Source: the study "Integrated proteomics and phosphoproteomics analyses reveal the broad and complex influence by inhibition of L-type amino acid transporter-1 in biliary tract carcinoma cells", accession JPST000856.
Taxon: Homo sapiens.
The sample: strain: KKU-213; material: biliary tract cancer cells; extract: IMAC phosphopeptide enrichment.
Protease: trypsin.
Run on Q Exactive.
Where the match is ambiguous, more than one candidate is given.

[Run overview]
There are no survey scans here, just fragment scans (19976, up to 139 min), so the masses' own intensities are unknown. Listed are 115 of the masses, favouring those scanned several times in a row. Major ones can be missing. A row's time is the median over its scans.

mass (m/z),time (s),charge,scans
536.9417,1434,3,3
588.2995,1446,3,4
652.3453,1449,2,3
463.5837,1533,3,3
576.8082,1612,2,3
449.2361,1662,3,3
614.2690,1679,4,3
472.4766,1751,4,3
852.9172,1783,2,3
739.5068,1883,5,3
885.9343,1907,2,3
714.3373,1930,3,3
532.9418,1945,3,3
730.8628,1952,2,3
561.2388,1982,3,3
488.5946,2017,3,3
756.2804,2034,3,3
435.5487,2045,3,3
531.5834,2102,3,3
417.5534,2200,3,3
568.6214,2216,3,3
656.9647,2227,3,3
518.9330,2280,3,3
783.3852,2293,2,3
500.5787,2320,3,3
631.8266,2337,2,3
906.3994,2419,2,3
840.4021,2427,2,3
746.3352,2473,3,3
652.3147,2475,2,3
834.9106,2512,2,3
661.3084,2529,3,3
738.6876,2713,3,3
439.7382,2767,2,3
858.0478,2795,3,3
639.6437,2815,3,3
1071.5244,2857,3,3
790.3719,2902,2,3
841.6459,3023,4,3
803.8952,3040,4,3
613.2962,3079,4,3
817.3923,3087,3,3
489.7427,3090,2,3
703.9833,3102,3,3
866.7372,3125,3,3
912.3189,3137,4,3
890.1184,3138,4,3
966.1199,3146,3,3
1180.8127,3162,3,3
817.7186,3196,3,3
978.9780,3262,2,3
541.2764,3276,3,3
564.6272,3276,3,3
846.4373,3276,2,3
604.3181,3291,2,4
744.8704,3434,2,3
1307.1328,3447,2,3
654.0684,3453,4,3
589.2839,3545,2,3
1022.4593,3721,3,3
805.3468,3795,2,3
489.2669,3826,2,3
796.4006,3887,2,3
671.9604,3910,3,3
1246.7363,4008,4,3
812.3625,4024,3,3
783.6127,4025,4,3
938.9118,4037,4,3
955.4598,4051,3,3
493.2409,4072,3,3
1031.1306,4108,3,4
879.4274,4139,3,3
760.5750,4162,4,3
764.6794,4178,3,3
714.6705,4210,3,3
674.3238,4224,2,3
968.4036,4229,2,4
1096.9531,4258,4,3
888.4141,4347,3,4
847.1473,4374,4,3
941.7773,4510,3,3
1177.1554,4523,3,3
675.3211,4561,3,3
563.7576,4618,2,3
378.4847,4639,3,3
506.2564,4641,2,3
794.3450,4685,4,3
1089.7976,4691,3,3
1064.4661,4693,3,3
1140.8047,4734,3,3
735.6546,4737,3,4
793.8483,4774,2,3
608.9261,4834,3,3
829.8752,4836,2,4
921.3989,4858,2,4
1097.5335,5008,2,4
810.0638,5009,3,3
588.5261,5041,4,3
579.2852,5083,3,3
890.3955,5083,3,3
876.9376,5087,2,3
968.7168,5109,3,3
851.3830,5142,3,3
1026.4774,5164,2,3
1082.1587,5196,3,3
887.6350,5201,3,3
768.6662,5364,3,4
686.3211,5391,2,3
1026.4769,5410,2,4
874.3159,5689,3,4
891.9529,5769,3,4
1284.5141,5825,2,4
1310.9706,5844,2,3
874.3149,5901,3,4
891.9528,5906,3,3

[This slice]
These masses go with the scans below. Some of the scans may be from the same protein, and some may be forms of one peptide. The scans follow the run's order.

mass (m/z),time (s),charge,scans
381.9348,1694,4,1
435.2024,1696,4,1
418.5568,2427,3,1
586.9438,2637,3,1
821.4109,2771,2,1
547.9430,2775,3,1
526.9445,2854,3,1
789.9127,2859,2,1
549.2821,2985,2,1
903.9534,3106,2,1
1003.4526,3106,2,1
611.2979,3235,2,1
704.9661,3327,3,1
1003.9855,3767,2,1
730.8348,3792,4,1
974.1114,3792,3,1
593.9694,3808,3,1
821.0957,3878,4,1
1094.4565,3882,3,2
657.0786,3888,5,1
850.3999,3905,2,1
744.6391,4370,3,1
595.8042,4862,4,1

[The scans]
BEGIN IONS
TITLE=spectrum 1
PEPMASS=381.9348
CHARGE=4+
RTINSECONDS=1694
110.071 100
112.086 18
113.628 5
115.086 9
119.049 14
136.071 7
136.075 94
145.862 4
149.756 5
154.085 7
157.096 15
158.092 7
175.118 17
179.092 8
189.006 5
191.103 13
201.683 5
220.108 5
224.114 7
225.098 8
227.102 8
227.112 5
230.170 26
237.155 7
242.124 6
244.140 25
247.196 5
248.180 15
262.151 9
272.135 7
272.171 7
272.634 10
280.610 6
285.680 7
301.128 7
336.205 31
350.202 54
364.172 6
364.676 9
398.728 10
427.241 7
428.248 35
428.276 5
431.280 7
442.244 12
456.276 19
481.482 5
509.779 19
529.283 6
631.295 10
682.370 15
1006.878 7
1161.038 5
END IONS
Fragment ions: 175.12 y1 +R; 237.16 b2²⁺ +[TMT6plex]-SR; 285.68 b3²⁺ +P; 350.20 b4²⁺ +E; 398.73 b5²⁺ +P; 442.24 b6²⁺ +S; 158.09 y1-NH3; 244.14 y2-H3PO4; 191.10 y3-H3PO4²⁺; 272.63 y4-H3PO4²⁺; 631.30 y5-H3PO4; 364.68 y6-H3PO4²⁺; 456.28 b2-NH3; 682.37 b4-NH3; 227.10 internal PE; 301.13 internal YH; 110.07 H immonium; 112.09 R-NH3 immonium; 136.08 Y immonium; 230.17 whole tag
Call: [TMT6plex]-SRPEPSYHS[Phospho]R
Match confidence: confident
From: Protein Smaug homolog 2 (SAMD4B, Q5PRF9)

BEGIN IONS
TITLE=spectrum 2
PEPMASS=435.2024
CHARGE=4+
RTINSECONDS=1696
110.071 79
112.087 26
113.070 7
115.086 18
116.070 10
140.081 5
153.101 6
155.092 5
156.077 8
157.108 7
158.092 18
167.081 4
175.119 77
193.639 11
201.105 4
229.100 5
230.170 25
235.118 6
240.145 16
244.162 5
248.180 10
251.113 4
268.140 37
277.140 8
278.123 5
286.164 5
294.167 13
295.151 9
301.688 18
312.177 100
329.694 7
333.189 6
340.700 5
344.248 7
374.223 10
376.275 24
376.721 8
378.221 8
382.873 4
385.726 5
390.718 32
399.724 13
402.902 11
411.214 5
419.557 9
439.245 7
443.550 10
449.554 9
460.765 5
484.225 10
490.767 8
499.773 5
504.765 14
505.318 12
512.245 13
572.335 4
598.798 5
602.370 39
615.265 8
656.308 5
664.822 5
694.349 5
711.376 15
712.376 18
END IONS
Fragment ions: 175.12 y1 +R; 312.18 y2 +H; 484.23 y4 +GD; 615.27 y5 +M; 193.64 b1²⁺ +[TMT6plex]-R; 572.34 b3 +EG; 157.11 y1-H2O; 158.09 y1-NH3; 294.17 y2-H2O; 295.15 y2-NH3; 664.82 b10-H3PO4²⁺; 110.07 H immonium; 112.09 R-NH3 immonium; 230.17 whole tag
Call: [TMT6plex]-REGS[Phospho]RPMMGDHR
Match confidence: confident
From: Scaffold attachment factor B2 (SAFB2, Q14151)

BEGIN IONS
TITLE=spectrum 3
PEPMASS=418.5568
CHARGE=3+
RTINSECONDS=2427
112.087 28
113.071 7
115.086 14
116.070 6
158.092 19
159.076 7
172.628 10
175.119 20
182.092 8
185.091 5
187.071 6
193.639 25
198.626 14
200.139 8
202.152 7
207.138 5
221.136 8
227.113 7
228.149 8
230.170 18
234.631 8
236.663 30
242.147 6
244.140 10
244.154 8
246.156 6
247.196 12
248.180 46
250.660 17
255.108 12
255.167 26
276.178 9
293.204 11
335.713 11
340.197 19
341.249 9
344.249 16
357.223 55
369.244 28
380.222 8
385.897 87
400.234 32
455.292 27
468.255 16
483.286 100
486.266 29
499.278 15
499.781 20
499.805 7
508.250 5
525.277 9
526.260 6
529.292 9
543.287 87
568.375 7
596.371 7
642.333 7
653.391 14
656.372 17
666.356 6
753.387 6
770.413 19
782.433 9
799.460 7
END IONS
Fragment ions: 175.12 y1 +R; 193.64 b1²⁺ +[TMT6plex]-R; 250.66 b2²⁺ +N; 335.71 b4²⁺ +LG; 799.46 b5 +E; 400.23 b5²⁺; 158.09 y1-NH3; 244.14 y2-H3PO4; 357.22 y3-H3PO4; 486.27 y4-H3PO4; 543.29 y5-H3PO4; 656.37 y6-H3PO4; 770.41 y7-H3PO4; 483.29 b2-NH3; 242.15 b2-NH3²⁺; 596.37 b3-NH3; 653.39 b4-NH3; 782.43 b5-NH3; 385.90 prec-H3PO4³⁺; 159.08 internal GE-CO; 187.07 internal GE; 112.09 R-NH3 immonium; 230.17 whole tag
Call: [TMT6plex]-RNLGELS[Phospho]R
Match confidence: confident
From: Myelin basic protein (MBP, P02686)

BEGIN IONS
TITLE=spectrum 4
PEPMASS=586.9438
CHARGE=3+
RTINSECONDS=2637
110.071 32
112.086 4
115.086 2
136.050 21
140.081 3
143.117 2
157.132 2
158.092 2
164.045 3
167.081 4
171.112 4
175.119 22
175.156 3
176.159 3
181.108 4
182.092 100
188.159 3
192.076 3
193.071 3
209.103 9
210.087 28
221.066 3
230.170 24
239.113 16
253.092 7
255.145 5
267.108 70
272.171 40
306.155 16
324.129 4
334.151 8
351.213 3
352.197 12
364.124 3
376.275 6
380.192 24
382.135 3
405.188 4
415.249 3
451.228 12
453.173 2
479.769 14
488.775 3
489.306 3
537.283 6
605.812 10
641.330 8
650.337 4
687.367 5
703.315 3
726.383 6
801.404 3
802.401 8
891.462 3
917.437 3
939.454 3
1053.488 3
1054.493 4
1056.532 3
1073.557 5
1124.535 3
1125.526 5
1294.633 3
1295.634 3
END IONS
Fragment ions: none made
Call: no confident match

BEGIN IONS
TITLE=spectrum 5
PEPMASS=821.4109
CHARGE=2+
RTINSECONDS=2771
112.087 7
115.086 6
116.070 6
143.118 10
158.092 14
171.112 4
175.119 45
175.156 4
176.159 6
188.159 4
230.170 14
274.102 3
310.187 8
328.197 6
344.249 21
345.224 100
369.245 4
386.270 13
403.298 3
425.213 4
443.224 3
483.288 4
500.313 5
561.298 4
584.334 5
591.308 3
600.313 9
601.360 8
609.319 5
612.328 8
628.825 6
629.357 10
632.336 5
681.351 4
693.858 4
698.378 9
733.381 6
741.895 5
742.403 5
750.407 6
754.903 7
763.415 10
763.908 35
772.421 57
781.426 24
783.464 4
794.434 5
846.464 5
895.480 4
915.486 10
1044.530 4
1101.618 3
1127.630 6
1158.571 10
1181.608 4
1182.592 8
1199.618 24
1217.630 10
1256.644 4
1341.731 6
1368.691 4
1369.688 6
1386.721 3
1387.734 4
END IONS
Fragment ions: 175.12 y1 +R; 345.22 y3 +GL; 561.30 y5 +TD; 632.34 y6 +A; 733.38 y7 +T; 846.46 y8 +L; 386.27 b1 +[TMT6plex]-R; 500.31 b2 +N; 629.36 b3 +E; 158.09 y1-NH3; 328.20 y3-NH3; 443.22 y4-NH3; 915.49 y9-H3PO4; 1044.53 y10-H3PO4; 1158.57 y11-H3PO4; 483.29 b2-NH3; 612.33 b3-NH3; 698.38 b4-H3PO4; 1199.62 b9-H3PO4; 600.31 b9-H3PO4²⁺; 1256.64 b10-H3PO4; 628.83 b10-H3PO4²⁺; 601.36 a3; 772.42 prec-H3PO4²⁺; 143.12 internal GL-CO; 171.11 internal GL; 274.10 internal TDG; 112.09 R-NH3 immonium; 230.17 whole tag
Call: [TMT6plex]-RNES[Phospho]LTATDGLR
Match confidence: confident
From: SH3 and PX domain-containing protein 2A (SH3PXD2A, Q5TCZ1)

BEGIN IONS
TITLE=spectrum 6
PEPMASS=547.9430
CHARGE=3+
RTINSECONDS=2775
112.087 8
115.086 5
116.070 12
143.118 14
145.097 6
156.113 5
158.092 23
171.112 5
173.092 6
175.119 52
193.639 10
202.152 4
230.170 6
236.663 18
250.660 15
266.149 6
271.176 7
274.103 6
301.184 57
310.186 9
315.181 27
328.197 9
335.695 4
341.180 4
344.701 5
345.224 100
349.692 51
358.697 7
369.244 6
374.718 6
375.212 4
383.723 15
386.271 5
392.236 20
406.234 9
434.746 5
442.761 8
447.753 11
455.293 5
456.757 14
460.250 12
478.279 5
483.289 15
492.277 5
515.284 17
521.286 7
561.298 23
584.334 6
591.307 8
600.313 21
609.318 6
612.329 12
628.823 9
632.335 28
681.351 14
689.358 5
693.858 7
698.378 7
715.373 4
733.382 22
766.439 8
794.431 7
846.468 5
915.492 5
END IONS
The same neutral mass as scan 5, in a different charge state and at about the same time. Shared peaks include scan 5's b1, y1, y3, y5, y6, y7 and y8.
Fragment ions: 175.12 y1 +R; 345.22 y3 +GL; 460.25 y4 +D; 561.30 y5 +T; 632.34 y6 +A; 733.38 y7 +T; 846.47 y8 +L; 386.27 b1 +[TMT6plex]-R; 193.64 b1²⁺; 250.66 b2²⁺ +N; 315.18 b3²⁺ +E; 158.09 y1-NH3; 271.18 y2-NH3; 328.20 y3-NH3; 715.37 y7-H2O; 915.49 y9-H3PO4; 483.29 b2-NH3; 612.33 b3-NH3; 698.38 b4-H3PO4; 349.69 b4-H3PO4²⁺; 406.23 b5-H3PO4²⁺; 456.76 b6-H3PO4²⁺; 492.28 b7-H3PO4²⁺; 600.31 b9-H3PO4²⁺; 628.82 b10-H3PO4²⁺; 515.28 prec-H3PO4³⁺; 143.12 internal GL-CO; 145.10 internal TA-CO; 171.11 internal GL; 173.09 internal TA; 274.10 internal TDG; 112.09 R-NH3 immonium; 230.17 whole tag
Call: [TMT6plex]-RNES[Phospho]LTATDGLR
Match confidence: confident
From: SH3 and PX domain-containing protein 2A (SH3PXD2A, Q5TCZ1)

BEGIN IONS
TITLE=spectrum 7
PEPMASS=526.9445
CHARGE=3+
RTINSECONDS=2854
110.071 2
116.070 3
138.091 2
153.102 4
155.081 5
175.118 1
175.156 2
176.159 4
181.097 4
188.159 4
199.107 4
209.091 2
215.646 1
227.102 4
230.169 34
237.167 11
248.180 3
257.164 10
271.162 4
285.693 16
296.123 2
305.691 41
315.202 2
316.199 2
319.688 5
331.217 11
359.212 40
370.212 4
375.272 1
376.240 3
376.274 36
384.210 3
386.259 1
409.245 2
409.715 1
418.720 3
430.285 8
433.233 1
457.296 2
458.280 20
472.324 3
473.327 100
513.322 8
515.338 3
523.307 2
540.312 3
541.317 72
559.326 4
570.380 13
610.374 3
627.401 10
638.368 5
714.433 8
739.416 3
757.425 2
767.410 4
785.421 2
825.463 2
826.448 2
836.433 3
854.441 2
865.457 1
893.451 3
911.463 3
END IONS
Fragment ions: 376.27 y1 +K[TMT6plex]; 473.33 y2 +P; 237.17 y2²⁺; 570.38 y3 +P; 285.69 y3²⁺; 627.40 y4 +G; 714.43 y5 +S; 359.21 b1 +[TMT6plex]-E; 458.28 b2 +V; 610.37 y4-NH3; 305.69 y4-NH3²⁺; 825.46 y6-H2O; 826.45 y6-NH3; 541.32 b3-H3PO4; 638.37 b4-H3PO4; 767.41 b5-H3PO4; 854.44 b6-H3PO4; 911.46 b7-H3PO4; 331.22 a1; 430.29 a2; 155.08 internal GP; 199.11 internal PE-CO; 209.09 internal PE-H2O; 227.10 internal PE; 230.17 whole tag
Call: [TMT6plex]-EVT[Phospho]PESGPPK[TMT6plex]
Match confidence: confident
From: 28S rRNA (cytosine(4447)-C(5))-methyltransferase (NOP2, P46087)

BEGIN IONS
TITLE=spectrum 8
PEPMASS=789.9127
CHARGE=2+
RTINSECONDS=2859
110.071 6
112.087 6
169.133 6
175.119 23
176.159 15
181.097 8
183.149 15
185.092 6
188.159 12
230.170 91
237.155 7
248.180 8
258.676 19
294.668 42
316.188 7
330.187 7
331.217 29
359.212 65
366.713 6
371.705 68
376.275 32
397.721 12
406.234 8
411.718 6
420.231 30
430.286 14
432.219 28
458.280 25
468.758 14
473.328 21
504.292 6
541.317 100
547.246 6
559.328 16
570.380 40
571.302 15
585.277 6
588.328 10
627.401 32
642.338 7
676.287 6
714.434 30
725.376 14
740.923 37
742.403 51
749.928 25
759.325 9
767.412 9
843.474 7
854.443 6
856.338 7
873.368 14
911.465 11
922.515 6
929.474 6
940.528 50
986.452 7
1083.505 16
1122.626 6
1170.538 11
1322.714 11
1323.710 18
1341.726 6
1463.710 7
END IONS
The same neutral mass as scan 7, at another charge and at about the same time. Shared peaks include scan 7's b1, b2, y1, y2, y3, y4 and y5.
Fragment ions: 376.28 y1 +K[TMT6plex]; 473.33 y2 +P; 570.38 y3 +P; 627.40 y4 +G; 714.43 y5 +S; 843.47 y6 +E; 940.53 y7 +P; 359.21 b1 +[TMT6plex]-E; 458.28 b2 +V; 922.52 y7-H2O; 1122.63 y9-H3PO4; 541.32 b3-H3PO4; 767.41 b5-H3PO4; 854.44 b6-H3PO4; 911.47 b7-H3PO4; 331.22 a1; 430.29 a2; 740.92 prec-H3PO4²⁺; 230.17 whole tag
Call: [TMT6plex]-EVT[Phospho]PESGPPK[TMT6plex]
Match confidence: confident
From: 28S rRNA (cytosine(4447)-C(5))-methyltransferase (NOP2, P46087)

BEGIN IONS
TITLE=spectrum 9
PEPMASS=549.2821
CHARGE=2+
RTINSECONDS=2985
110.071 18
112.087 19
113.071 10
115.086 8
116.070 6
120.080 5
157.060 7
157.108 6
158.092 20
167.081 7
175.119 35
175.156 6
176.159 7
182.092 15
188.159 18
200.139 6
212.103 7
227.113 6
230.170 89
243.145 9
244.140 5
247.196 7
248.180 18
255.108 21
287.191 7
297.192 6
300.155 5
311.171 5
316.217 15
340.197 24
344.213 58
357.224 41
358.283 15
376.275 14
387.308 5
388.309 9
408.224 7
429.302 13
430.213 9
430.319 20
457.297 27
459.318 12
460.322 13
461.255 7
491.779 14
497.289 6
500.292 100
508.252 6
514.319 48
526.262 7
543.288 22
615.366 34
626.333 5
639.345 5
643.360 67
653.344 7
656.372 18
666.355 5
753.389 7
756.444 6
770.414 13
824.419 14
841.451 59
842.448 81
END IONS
Fragment ions: 175.12 y1 +R; 344.21 b1 +[TMT6plex]-N; 457.30 b2 +L; 514.32 b3 +G; 643.36 b4 +E; 756.44 b5 +L; 157.11 y1-H2O; 158.09 y1-NH3; 244.14 y2-H3PO4; 357.22 y3-H3PO4; 543.29 y5-H3PO4; 656.37 y6-H3PO4; 497.29 b3-NH3; 626.33 b4-NH3; 316.22 a1; 429.30 a2; 615.37 a4; 500.29 prec-H3PO4²⁺; 300.16 internal LGE; 112.09 R-NH3 immonium; 230.17 whole tag
Call: [TMT6plex]-NLGELS[Phospho]R
Match confidence: confident
From: Myelin basic protein (MBP, P02686)

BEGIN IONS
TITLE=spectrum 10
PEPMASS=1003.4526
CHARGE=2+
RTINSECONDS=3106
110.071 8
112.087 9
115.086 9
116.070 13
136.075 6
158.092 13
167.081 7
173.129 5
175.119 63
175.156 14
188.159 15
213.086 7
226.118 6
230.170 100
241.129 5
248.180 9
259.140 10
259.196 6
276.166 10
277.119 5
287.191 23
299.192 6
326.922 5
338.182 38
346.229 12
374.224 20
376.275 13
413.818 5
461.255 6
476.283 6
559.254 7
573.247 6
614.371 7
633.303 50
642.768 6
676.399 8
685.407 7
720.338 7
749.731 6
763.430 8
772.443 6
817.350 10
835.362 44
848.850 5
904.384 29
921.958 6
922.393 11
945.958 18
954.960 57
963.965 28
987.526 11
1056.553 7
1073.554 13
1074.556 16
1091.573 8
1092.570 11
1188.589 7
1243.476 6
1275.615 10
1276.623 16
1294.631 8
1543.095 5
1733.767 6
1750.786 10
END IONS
Fragment ions: 175.12 y1 +R; 276.17 y2 +T; 476.28 y4 +SL; 676.40 y6 +SL; 763.43 y7 +S; 287.19 b1 +[TMT6plex]-G; 374.22 b2 +S; 461.26 b3 +S; 633.30 b5 +GD; 720.34 b6 +S; 835.36 b7 +D; 922.39 b8 +S; 1243.48 b11 +PGS[Phospho]; 158.09 y1-NH3; 259.14 y2-NH3; 1073.55 y11-H3PO4; 1188.59 y12-H3PO4; 1275.62 y13-H3PO4; 817.35 b7-H2O; 904.38 b8-H2O; 259.20 a1; 346.23 a2; 112.09 R-NH3 immonium; 230.17 whole tag; 1074.56 y11-H3PO4 13C
Call: [TMT6plex]-GSSGDSDSPGS[Phospho]SSLSLTR
Match confidence: leaning
Next best: [TMT6plex]-GSSGDSDS[Phospho]PGSSSLSLTR (doubtful)
Too few site-determining ions to place the modification firmly.
From: SH3 and PX domain-containing protein 2A (SH3PXD2A, Q5TCZ1)

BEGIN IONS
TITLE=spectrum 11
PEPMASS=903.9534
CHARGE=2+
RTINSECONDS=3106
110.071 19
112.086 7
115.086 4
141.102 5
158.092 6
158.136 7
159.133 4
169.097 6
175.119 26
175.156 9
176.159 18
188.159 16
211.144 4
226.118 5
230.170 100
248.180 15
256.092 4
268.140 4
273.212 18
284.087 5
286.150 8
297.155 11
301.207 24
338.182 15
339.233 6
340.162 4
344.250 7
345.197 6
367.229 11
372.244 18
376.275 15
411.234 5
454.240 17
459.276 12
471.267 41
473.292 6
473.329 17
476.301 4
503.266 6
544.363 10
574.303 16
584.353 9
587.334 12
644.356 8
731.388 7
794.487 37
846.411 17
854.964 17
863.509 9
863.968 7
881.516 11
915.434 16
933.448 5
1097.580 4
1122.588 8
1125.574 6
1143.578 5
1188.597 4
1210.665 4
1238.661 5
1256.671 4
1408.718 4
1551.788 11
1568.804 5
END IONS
Fragment ions: 175.12 y1 +R; 471.27 y4 +PAQ; 584.35 y5 +L; 794.49 y7 +PL; 301.21 b1 +[TMT6plex]-A; 372.24 b2 +A; 459.28 b3 +S; 587.33 b4 +Q; 644.36 b5 +G; 731.39 b6 +S; 846.41 b7 +D; 158.09 y1-NH3; 286.15 y2-NH3; 454.24 y4-NH3; 863.51 y8-H3PO4; 1122.59 y11-H3PO4; 1408.72 y14-H3PO4; 915.43 b8-H3PO4; 1125.57 b10-H3PO4; 1238.66 b11-H3PO4; 273.21 a1; 344.25 a2; 854.96 prec-H3PO4²⁺; 141.10 internal PA-CO; 169.10 internal PA; 211.14 internal PL; 297.16 internal PAQ; 112.09 R-NH3 immonium; 230.17 whole tag
Call: [TMT6plex]-AASQGSDS[Phospho]PLLPAQR
Match confidence: confident
From: SH3 and PX domain-containing protein 2A (SH3PXD2A, Q5TCZ1)

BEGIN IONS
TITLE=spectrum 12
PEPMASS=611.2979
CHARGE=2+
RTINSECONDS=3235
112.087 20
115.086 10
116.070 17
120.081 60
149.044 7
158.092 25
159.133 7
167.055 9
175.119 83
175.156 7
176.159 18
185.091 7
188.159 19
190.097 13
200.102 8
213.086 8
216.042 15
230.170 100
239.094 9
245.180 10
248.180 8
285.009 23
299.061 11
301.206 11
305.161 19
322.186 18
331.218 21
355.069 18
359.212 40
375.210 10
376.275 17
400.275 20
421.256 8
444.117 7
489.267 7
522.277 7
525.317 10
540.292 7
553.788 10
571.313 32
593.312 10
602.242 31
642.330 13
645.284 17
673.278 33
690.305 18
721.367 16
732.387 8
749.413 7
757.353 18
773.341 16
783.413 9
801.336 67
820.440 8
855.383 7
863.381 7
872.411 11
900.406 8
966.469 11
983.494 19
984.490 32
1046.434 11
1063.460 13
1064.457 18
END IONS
Fragment ions: 175.12 y1 +R; 322.19 y2 +F; 421.26 y3 +V; 863.38 y6 +Y[Phospho]AQ; 359.21 b1 +[TMT6plex]-E; 602.24 b2 +Y[Phospho]; 673.28 b3 +A; 801.34 b4 +Q; 900.41 b5 +V; 158.09 y1-NH3; 305.16 y2-NH3; 331.22 a1; 645.28 a3; 773.34 a4; 872.41 a5; 112.09 R-NH3 immonium; 120.08 F immonium; 216.04 Y(ph) immonium; 230.17 whole tag
Call: [TMT6plex]-EY[Phospho]AQVFR
Match confidence: confident
From: Catenin alpha-1 (CTNNA1, P35221) (or a close relative)

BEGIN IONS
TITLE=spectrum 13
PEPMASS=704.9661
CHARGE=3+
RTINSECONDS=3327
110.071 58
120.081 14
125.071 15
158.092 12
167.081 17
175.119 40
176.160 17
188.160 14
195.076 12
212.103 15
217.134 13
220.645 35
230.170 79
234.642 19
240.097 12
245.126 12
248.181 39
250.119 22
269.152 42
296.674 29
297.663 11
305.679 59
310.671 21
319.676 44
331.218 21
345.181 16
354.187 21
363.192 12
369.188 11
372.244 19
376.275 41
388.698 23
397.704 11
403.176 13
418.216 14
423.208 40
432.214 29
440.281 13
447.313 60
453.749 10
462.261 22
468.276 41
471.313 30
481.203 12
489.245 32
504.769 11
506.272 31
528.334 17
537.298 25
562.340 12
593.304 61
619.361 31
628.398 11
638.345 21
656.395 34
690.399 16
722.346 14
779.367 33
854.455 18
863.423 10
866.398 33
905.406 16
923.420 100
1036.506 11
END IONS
Fragment ions: 175.12 y1 +R; 506.27 y4 +PFS; 593.30 y5 +S; 722.35 y6 +E; 779.37 y7 +G; 866.40 y8 +S; 923.42 y9 +G; 1036.51 y10 +L; 331.22 b1 +[TMT6plex]-T; 468.28 b2 +H; 234.64 b2²⁺; 158.09 y1-NH3; 245.13 y2-NH3; 489.25 y4-NH3; 905.41 y9-H2O; 537.30 b3-H3PO4; 269.15 b3-H3PO4²⁺; 638.35 b4-H3PO4; 319.68 b4-H3PO4²⁺; 363.19 b5-H3PO4²⁺; 403.18 b5-H2O²⁺; 440.28 a2; 110.07 H immonium; 120.08 F immonium; 230.17 whole tag
Call: [TMT6plex]-THS[Phospho]TSSS[Phospho]LGSGESPFSR
Match confidence: tentative
Next best: [TMT6plex]-THS[Phospho]TSS[Phospho]SLGSGESPFSR (doubtful); [TMT6plex]-THS[Phospho]TS[Phospho]SSLGSGESPFSR (doubtful)
Too few site-determining ions to place the modification firmly.
From: Protein NDRG3 (NDRG3, Q9UGV2)

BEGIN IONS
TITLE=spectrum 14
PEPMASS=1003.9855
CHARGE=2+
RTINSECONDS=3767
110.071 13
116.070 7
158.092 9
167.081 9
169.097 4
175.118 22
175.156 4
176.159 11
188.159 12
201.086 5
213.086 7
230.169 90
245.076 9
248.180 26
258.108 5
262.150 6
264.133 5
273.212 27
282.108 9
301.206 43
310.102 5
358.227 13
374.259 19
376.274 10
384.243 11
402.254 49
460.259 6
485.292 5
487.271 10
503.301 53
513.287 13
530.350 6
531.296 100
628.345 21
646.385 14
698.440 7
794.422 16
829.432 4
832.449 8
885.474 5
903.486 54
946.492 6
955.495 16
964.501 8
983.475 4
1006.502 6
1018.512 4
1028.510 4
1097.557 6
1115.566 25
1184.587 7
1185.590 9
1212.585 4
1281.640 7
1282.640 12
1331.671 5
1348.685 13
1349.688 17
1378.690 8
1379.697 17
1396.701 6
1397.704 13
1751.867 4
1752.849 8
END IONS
Fragment ions: 175.12 y1 +R; 262.15 y2 +S; 646.39 y6; 832.45 y8 +GE; 903.49 y9 +A; 1018.51 y10 +D; 1115.57 y11 +P; 301.21 b1 +[TMT6plex]-A; 402.25 b2 +T; 531.30 b3 +E; 628.35 b4 +P; 158.09 y1-NH3; 885.47 y9-H2O; 1097.56 y11-H2O; 1184.59 y12-H3PO4; 1281.64 y13-H3PO4; 1378.69 y14-H3PO4; 384.24 b2-H2O; 513.29 b3-H2O; 794.42 b6-H3PO4; 1006.50 b8-H3PO4; 273.21 a1; 374.26 a2; 503.30 a3; 213.09 internal PD; 258.11 internal AGE; 230.17 whole tag; 1185.59 y12-H3PO4 13C
Call: [TMT6plex]-ATEPPS[Phospho]PDAGELSLASR
Match confidence: confident
From: ATP-dependent RNA helicase SUPV3L1, mitochondrial (SUPV3L1, Q8IYB8)

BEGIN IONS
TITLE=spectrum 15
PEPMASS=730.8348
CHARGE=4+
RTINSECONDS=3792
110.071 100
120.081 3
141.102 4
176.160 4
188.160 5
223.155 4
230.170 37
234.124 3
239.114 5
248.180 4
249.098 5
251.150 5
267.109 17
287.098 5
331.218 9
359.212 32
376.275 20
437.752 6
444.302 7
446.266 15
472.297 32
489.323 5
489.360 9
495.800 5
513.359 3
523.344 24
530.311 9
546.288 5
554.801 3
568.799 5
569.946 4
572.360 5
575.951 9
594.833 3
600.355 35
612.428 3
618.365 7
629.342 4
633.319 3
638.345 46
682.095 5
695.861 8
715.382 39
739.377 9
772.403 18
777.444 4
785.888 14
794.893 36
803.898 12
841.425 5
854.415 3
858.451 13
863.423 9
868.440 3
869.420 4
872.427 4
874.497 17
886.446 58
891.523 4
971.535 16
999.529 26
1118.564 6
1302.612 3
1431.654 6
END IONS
Fragment ions: 376.28 y1 +K[TMT6plex]; 523.34 y2 +F; 891.52 y5 +PRD; 446.27 y5²⁺; 495.80 y6²⁺ +V; 359.21 b1 +[TMT6plex]-E; 472.30 b2 +I; 600.36 b3 +Q; 715.38 b4 +N[Deamidated]; 772.40 b5 +G; 886.45 b6 +N; 999.53 b7 +L; 568.80 b8²⁺ +H; 633.32 b9²⁺ +E; 777.44 y4-NH3; 874.50 y5-NH3; 437.75 y5-NH3²⁺; 530.31 y7-H2O²⁺; 594.83 y8-H2O²⁺; 638.35 y9-H3PO4²⁺; 695.86 y10-H3PO4²⁺; 868.44 b6-H2O; 869.42 b6-NH3; 331.22 a1; 444.30 a2; 572.36 a3; 858.45 a6; 971.54 a7; 223.16 internal LH-CO; 239.11 internal HE-CO; 249.10 internal HE-H2O; 251.15 internal LH; 267.11 internal HE; 287.10 internal N[Deamidated]GN; 110.07 H immonium; 120.08 F immonium; 230.17 whole tag
Call: [TMT6plex]-EIQN[Deamidated]GNLHES[Phospho]DS[Phospho]ESVPRDFK[TMT6plex]
Match confidence: fairly confident
From: Kinectin (KTN1, Q86UP2)

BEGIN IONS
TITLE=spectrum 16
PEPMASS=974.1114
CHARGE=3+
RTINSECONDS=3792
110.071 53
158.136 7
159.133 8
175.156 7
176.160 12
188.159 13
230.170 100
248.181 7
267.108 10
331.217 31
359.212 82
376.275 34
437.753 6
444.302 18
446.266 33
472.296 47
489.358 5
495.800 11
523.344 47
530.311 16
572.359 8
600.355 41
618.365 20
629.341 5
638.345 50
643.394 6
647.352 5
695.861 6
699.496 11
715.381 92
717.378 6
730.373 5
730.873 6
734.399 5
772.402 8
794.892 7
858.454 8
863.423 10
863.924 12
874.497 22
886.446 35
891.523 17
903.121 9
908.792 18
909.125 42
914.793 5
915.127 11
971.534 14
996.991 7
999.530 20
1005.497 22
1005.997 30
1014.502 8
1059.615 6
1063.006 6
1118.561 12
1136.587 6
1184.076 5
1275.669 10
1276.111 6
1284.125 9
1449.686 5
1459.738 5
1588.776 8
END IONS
Same neutral mass as scan 15, in a different charge state and at about the same time. Recurring here: scan 15's b5, b6, b7, y1, y2, y5, y5²⁺ and y6²⁺.
Fragment ions: 376.28 y1 +K[TMT6plex]; 523.34 y2 +F; 891.52 y5 +PRD; 446.27 y5²⁺; 495.80 y6²⁺ +V; 359.21 b1 +[TMT6plex]-E; 472.30 b2 +I; 600.36 b3 +Q; 715.38 b4 +N[Deamidated]; 772.40 b5 +G; 886.45 b6 +N; 999.53 b7 +L; 1136.59 b8 +H; 874.50 y5-NH3; 437.75 y5-NH3²⁺; 1059.62 y7-H2O; 530.31 y7-H2O²⁺; 638.35 y9-H3PO4²⁺; 695.86 y10-H3PO4²⁺; 1449.69 b11-H3PO4; 331.22 a1; 444.30 a2; 572.36 a3; 858.45 a6; 971.53 a7; 267.11 internal HE; 110.07 H immonium; 230.17 whole tag
Call: [TMT6plex]-EIQN[Deamidated]GNLHES[Phospho]DS[Phospho]ESVPRDFK[TMT6plex]
Match confidence: fairly confident
From: Kinectin (KTN1, Q86UP2)

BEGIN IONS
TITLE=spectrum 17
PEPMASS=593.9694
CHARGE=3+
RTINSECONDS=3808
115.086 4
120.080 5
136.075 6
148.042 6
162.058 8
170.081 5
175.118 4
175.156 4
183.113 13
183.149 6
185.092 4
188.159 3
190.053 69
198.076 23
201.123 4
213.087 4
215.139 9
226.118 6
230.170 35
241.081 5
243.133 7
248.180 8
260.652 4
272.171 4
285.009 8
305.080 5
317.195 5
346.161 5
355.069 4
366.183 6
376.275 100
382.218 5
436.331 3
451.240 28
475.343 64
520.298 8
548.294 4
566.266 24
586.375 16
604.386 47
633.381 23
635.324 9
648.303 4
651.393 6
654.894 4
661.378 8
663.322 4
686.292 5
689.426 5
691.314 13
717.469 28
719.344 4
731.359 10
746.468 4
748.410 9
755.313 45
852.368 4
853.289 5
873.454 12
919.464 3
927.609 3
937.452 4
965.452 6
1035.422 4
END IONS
Fragment ions: 376.28 y1 +K[TMT6plex]; 475.34 y2 +V; 604.39 y3 +E; 717.47 y4 +L; 927.61 y6 +PL; 190.05 b1 +[Acetyl]-M[Oxidation]; 305.08 b2 +D; 686.29 b5 +PQR; 853.29 b6 +S[Phospho]; 586.38 y3-H2O; 689.43 y10-H3PO4²⁺; 241.08 b2-CH4SO; 755.31 b6-H3PO4; 852.37 b7-H3PO4; 965.45 b8-H3PO4; 162.06 a1; 185.09 internal DP-CO; 213.09 internal DP; 215.14 internal LE-CO; 226.12 internal PQ; 243.13 internal LE; 382.22 internal PQR; 230.17 whole tag
Call: [Acetyl]-M[Oxidation]DPQRS[Phospho]PLLEVK[TMT6plex]
Match confidence: confident
From: Kinesin-like protein KIFC1 (KIFC1, Q9BW19)

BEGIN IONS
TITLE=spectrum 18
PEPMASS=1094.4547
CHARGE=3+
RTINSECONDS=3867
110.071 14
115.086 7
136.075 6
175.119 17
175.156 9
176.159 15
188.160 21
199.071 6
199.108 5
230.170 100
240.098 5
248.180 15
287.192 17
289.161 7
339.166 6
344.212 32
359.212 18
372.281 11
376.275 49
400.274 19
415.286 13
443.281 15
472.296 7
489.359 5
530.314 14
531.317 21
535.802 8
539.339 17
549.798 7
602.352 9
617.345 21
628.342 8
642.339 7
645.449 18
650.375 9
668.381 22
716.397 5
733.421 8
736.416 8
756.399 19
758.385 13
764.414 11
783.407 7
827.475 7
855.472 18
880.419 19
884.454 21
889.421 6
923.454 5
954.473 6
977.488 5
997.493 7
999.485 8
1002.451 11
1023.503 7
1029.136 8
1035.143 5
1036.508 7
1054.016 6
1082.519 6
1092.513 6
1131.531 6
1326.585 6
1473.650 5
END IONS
Fragment ions: 376.28 y1 +K[TMT6plex]; 539.34 y2 +Y; 668.38 y3 +E; 783.41 y4 +D; 884.45 y5 +T; 999.49 y6 +D; 287.19 b1 +[TMT6plex]-G; 400.27 b2 +L; 531.32 b3 +M; 602.35 b4 +A; 716.40 b6 +GG; 549.80 b9²⁺ +RPE; 642.34 b11²⁺ +GQ; 650.38 y3-H2O; 1082.52 y7-H3PO4; 1326.59 y9-H3PO4; 855.47 b7-NH3; 758.39 b13-H3PO4²⁺; 880.42 b15-H3PO4²⁺; 1002.45 b17-H3PO4²⁺; 372.28 a2; 136.08 Y immonium; 230.17 whole tag
Call: [TMT6plex]-GLMAGGRPEGQYS[Phospho]EDEDT[Phospho]DTDEYK[TMT6plex]
Match confidence: confident
From: Chaperone Ric-8A (RIC8A, Q9NPQ8)

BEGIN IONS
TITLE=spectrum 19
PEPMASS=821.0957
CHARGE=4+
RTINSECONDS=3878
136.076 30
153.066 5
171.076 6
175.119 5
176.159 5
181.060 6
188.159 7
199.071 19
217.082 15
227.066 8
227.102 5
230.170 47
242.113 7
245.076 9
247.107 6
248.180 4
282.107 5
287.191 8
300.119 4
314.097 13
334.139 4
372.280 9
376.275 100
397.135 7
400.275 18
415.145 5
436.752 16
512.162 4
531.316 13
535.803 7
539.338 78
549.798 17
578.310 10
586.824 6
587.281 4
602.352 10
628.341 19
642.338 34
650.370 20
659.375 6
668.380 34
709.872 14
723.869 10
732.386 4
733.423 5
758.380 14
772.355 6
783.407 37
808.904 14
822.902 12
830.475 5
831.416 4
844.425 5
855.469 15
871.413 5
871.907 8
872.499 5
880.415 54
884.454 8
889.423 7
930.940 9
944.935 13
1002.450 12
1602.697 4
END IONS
Same neutral mass as scan 18, in a different charge state and at about the same time. The peaks in common include scan 18's b4, b9²⁺, b11²⁺, y1, y2, y3, y4 and y5.
Fragment ions: 376.28 y1 +K[TMT6plex]; 539.34 y2 +Y; 668.38 y3 +E; 783.41 y4 +D; 884.45 y5 +T; 287.19 b1 +[TMT6plex]-G; 400.28 b2 +L; 531.32 b3 +M; 602.35 b4 +A; 659.38 b5 +G; 872.50 b7 +GR; 436.75 b7²⁺; 549.80 b9²⁺ +PE; 578.31 b10²⁺ +G; 642.34 b11²⁺ +Q; 723.87 b12²⁺ +Y; 650.37 y3-H2O; 855.47 b7-NH3; 758.38 b13-H3PO4²⁺; 822.90 b14-H3PO4²⁺; 880.42 b15-H3PO4²⁺; 944.94 b16-H3PO4²⁺; 1002.45 b17-H3PO4²⁺; 372.28 a2; 199.07 internal DT-H2O; 217.08 internal DT; 227.07 internal ED-H2O; 227.10 internal PE; 245.08 internal ED; 136.08 Y immonium; 230.17 whole tag
Call: [TMT6plex]-GLMAGGRPEGQYS[Phospho]EDEDT[Phospho]DTDEYK[TMT6plex]
Match confidence: fairly confident
From: Chaperone Ric-8A (RIC8A, Q9NPQ8)

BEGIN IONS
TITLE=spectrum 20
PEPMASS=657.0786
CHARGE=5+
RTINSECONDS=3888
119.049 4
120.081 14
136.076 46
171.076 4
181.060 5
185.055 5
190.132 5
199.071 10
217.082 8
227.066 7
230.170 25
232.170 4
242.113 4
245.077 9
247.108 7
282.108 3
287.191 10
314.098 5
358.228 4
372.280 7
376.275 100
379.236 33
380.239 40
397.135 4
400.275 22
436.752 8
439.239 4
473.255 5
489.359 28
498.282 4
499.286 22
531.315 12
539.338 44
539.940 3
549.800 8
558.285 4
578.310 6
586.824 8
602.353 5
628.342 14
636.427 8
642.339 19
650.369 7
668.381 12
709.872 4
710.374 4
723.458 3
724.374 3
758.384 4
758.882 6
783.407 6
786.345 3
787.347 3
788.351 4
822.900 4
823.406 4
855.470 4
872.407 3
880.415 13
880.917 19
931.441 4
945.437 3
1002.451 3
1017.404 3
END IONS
Same neutral mass as scan 19, in a different charge state and at about the same time. Shared peaks include that scan's b7²⁺, b9²⁺, b10²⁺, b11²⁺, y1, y2, y3 and y4.
Fragment ions: 376.28 y1 +K[TMT6plex]; 539.34 y2 +Y; 668.38 y3 +E; 783.41 y4 +D; 287.19 b1 +[TMT6plex]-G; 400.28 b2 +L; 531.32 b3 +M; 602.35 b4 +A; 436.75 b7²⁺ +GGR; 549.80 b9²⁺ +PE; 578.31 b10²⁺ +G; 642.34 b11²⁺ +Q; 650.37 y3-H2O; 855.47 b7-NH3; 758.38 b13-H3PO4²⁺; 822.90 b14-H3PO4²⁺; 880.42 b15-H3PO4²⁺; 1002.45 b17-H3PO4²⁺; 372.28 a2; 199.07 internal DT-H2O; 217.08 internal DT; 227.07 internal ED-H2O; 245.08 internal ED; 136.08 Y immonium; 230.17 whole tag; 758.88 b13-H3PO4²⁺ 13C; 823.41 b14-H3PO4²⁺ 13C; 880.92 b15-H3PO4²⁺ 13C
Call: [TMT6plex]-GLMAGGRPEGQYS[Phospho]EDEDT[Phospho]DTDEYK[TMT6plex]
Match confidence: tentative
Next best: [TMT6plex]-GLMAGGRPEGQYS[Phospho]EDEDTDT[Phospho]DEYK[TMT6plex] (tentative)
Too few site-determining ions to place the modification firmly.
From: Chaperone Ric-8A (RIC8A, Q9NPQ8)

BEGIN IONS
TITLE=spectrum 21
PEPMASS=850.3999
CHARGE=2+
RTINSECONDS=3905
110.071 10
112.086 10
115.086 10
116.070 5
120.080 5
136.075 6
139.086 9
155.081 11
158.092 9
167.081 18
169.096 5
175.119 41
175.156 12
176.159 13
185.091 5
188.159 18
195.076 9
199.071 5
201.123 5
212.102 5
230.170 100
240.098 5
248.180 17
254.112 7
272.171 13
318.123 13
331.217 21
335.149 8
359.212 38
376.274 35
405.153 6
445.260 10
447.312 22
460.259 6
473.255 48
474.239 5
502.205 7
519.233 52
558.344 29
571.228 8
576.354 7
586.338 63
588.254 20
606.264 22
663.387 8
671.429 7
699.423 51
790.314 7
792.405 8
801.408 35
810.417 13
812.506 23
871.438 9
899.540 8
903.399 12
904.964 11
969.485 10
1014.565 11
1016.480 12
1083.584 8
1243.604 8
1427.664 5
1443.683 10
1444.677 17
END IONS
Fragment ions: 175.12 y1 +R; 335.15 y2 +C[Carbamidomethyl]; 519.23 y4 +PS; 359.21 b1 +[TMT6plex]-E; 473.26 b2 +N; 586.34 b3 +L; 699.42 b4 +L; 812.51 b5 +L; 899.54 b6 +S; 1014.57 b7 +D; 158.09 y1-NH3; 318.12 y2-NH3; 405.15 y3-NH3; 502.21 y4-NH3; 588.25 y5-H3PO4; 790.31 y7-H3PO4; 903.40 y8-H3PO4; 1016.48 y9-H3PO4; 1243.60 y11-H3PO4; 1083.58 b8-H3PO4; 331.22 a1; 445.26 a2; 558.34 a3; 671.43 a4; 801.41 prec-H3PO4²⁺; 167.08 internal PS-H2O; 185.09 internal PS; 201.12 internal LS; 112.09 R-NH3 immonium; 230.17 whole tag
Call: [TMT6plex]-ENLLLSDS[Phospho]PSC[Carbamidomethyl]R
Match confidence: confident
From: Rho-associated protein kinase 2 (ROCK2, O75116)

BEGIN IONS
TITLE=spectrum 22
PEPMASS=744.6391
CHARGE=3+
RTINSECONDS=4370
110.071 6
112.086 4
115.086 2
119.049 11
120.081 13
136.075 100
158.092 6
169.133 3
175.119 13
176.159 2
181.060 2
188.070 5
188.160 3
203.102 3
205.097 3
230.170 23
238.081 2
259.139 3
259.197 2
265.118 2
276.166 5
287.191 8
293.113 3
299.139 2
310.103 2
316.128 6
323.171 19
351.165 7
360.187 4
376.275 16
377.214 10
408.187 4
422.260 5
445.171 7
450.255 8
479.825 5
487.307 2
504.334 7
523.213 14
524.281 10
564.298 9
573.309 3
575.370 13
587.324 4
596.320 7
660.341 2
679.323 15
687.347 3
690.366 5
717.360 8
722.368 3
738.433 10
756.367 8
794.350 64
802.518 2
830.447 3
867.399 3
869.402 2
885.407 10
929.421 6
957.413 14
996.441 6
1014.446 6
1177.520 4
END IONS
Fragment ions: 175.12 y1 +R; 276.17 y2 +T; 377.21 y3 +T; 524.28 y4 +F; 687.35 y5 +Y; 287.19 b1 +[TMT6plex]-G; 450.26 b2 +Y; 564.30 b3 +N; 679.32 b4 +D; 794.35 b5 +D; 957.41 b6 +Y; 158.09 y1-NH3; 259.14 y2-NH3; 360.19 y3-NH3; 756.37 y6-H3PO4; 885.41 y7-H3PO4; 1014.45 y8-H3PO4; 1177.52 y9-H3PO4; 259.20 a1; 422.26 a2; 929.42 a6; 203.10 internal TT; 265.12 internal YE-CO; 293.11 internal YE; 112.09 R-NH3 immonium; 120.08 F immonium; 136.08 Y immonium; 230.17 whole tag
Call: [TMT6plex]-GYNDDYYEES[Phospho]YFTTR
Match confidence: confident
From: Emerin (EMD, P50402)

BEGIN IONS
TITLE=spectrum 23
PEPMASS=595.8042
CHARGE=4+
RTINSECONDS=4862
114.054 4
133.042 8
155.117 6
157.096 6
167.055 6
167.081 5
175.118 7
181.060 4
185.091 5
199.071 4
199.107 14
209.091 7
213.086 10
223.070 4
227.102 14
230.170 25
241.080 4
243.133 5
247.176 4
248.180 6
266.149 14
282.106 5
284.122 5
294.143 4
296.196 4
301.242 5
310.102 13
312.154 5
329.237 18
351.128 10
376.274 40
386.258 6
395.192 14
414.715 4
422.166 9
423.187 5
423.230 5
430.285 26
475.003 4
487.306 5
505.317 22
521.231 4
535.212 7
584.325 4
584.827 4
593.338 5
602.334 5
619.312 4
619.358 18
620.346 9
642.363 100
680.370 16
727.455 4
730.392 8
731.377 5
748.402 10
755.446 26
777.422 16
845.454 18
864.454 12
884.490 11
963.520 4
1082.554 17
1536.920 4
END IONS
Fragment ions: 376.27 y1 +K[TMT6plex]; 505.32 y2 +E; 619.36 y3 +N; 748.40 y4 +E; 845.45 y5 +P; 423.23 y5²⁺; 329.24 b1 +[TMT6plex]-V; 430.29 b2 +T; 642.36 b4 +PD; 755.45 b5 +I; 884.49 b6 +E; 487.31 y2-H2O; 602.33 y3-NH3; 730.39 y4-H2O; 731.38 y4-NH3; 414.72 y5-NH3²⁺; 1082.55 b8-H3PO4; 301.24 a1; 727.46 a5; 185.09 internal PD-CO; 199.11 internal TP; 209.09 internal EP-H2O; 213.09 internal PD; 227.10 internal EP; 243.13 internal IE; 230.17 whole tag
Call: [TMT6plex]-VTPDIEES[Phospho]LLEPENEK[TMT6plex]
Match confidence: confident
From: Scaffold attachment factor B2 (SAFB2, Q14151)

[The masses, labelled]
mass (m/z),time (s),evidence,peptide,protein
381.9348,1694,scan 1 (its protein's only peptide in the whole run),[TMT6plex]-SRPEPSYHS[Phospho]R,SAMD4B (rests on one peptide)
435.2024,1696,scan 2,[TMT6plex]-REGS[Phospho]RPMMGDHR,SAFB2
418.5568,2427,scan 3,[TMT6plex]-RNLGELS[Phospho]R,MBP
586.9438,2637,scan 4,unknown,-
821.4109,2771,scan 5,[TMT6plex]-RNES[Phospho]LTATDGLR,SH3PXD2A
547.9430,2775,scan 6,[TMT6plex]-RNES[Phospho]LTATDGLR,SH3PXD2A
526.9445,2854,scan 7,[TMT6plex]-EVT[Phospho]PESGPPK[TMT6plex],NOP2
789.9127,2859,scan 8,[TMT6plex]-EVT[Phospho]PESGPPK[TMT6plex],NOP2
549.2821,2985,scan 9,[TMT6plex]-NLGELS[Phospho]R,MBP
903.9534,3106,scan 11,[TMT6plex]-AASQGSDS[Phospho]PLLPAQR,SH3PXD2A
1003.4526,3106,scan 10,[TMT6plex]-GSSGDSDSPGS[Phospho]SSLSLTR (site uncertain),SH3PXD2A
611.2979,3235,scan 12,[TMT6plex]-EY[Phospho]AQVFR,CTNNA1 (or a close relative)
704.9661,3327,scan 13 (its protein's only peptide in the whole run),[TMT6plex]-THS[Phospho]TSSS[Phospho]LGSGESPFSR (site uncertain),NDRG3 (rests on one peptide)
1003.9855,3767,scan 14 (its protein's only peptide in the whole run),[TMT6plex]-ATEPPS[Phospho]PDAGELSLASR,SUPV3L1 (rests on one peptide)
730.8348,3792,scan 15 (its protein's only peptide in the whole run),[TMT6plex]-EIQN[Deamidated]GNLHES[Phospho]DS[Phospho]ESVPRDFK[TMT6plex],KTN1 (rests on one peptide)
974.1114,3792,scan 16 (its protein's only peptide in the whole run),[TMT6plex]-EIQN[Deamidated]GNLHES[Phospho]DS[Phospho]ESVPRDFK[TMT6plex],KTN1 (rests on one peptide)
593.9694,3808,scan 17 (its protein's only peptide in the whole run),[Acetyl]-M[Oxidation]DPQRS[Phospho]PLLEVK[TMT6plex],KIFC1 (rests on one peptide)
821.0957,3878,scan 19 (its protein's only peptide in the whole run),[TMT6plex]-GLMAGGRPEGQYS[Phospho]EDEDT[Phospho]DTDEYK[TMT6plex],RIC8A (rests on one peptide)
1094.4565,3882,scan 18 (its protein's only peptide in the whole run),[TMT6plex]-GLMAGGRPEGQYS[Phospho]EDEDT[Phospho]DTDEYK[TMT6plex],RIC8A (rests on one peptide)
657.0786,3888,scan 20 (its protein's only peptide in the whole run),[TMT6plex]-GLMAGGRPEGQYS[Phospho]EDEDT[Phospho]DTDEYK[TMT6plex] (site uncertain),RIC8A (rests on one peptide)
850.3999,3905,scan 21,[TMT6plex]-ENLLLSDS[Phospho]PSC[Carbamidomethyl]R,ROCK2
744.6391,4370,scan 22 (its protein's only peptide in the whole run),[TMT6plex]-GYNDDYYEES[Phospho]YFTTR,EMD (rests on one peptide)
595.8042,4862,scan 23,[TMT6plex]-VTPDIEES[Phospho]LLEPENEK[TMT6plex],SAFB2

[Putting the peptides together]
- Scans 2 and 23: 2 peptides of Scaffold attachment factor B2 (SAFB2, Q14151). These scans cover residues 200-215 and 784-795 of its 953 residues.
- Scans 3 and 9: 2 peptides of Myelin basic protein (MBP, P02686). These scans cover residues 30-37 of its 304 residues.
- Scans 5, 6, 10 and 11: 3 peptides of SH3 and PX domain-containing protein 2A (SH3PXD2A, Q5TCZ1). These scans cover residues 637-654, 999-1010 and 1036-1050 of its 1133 residues.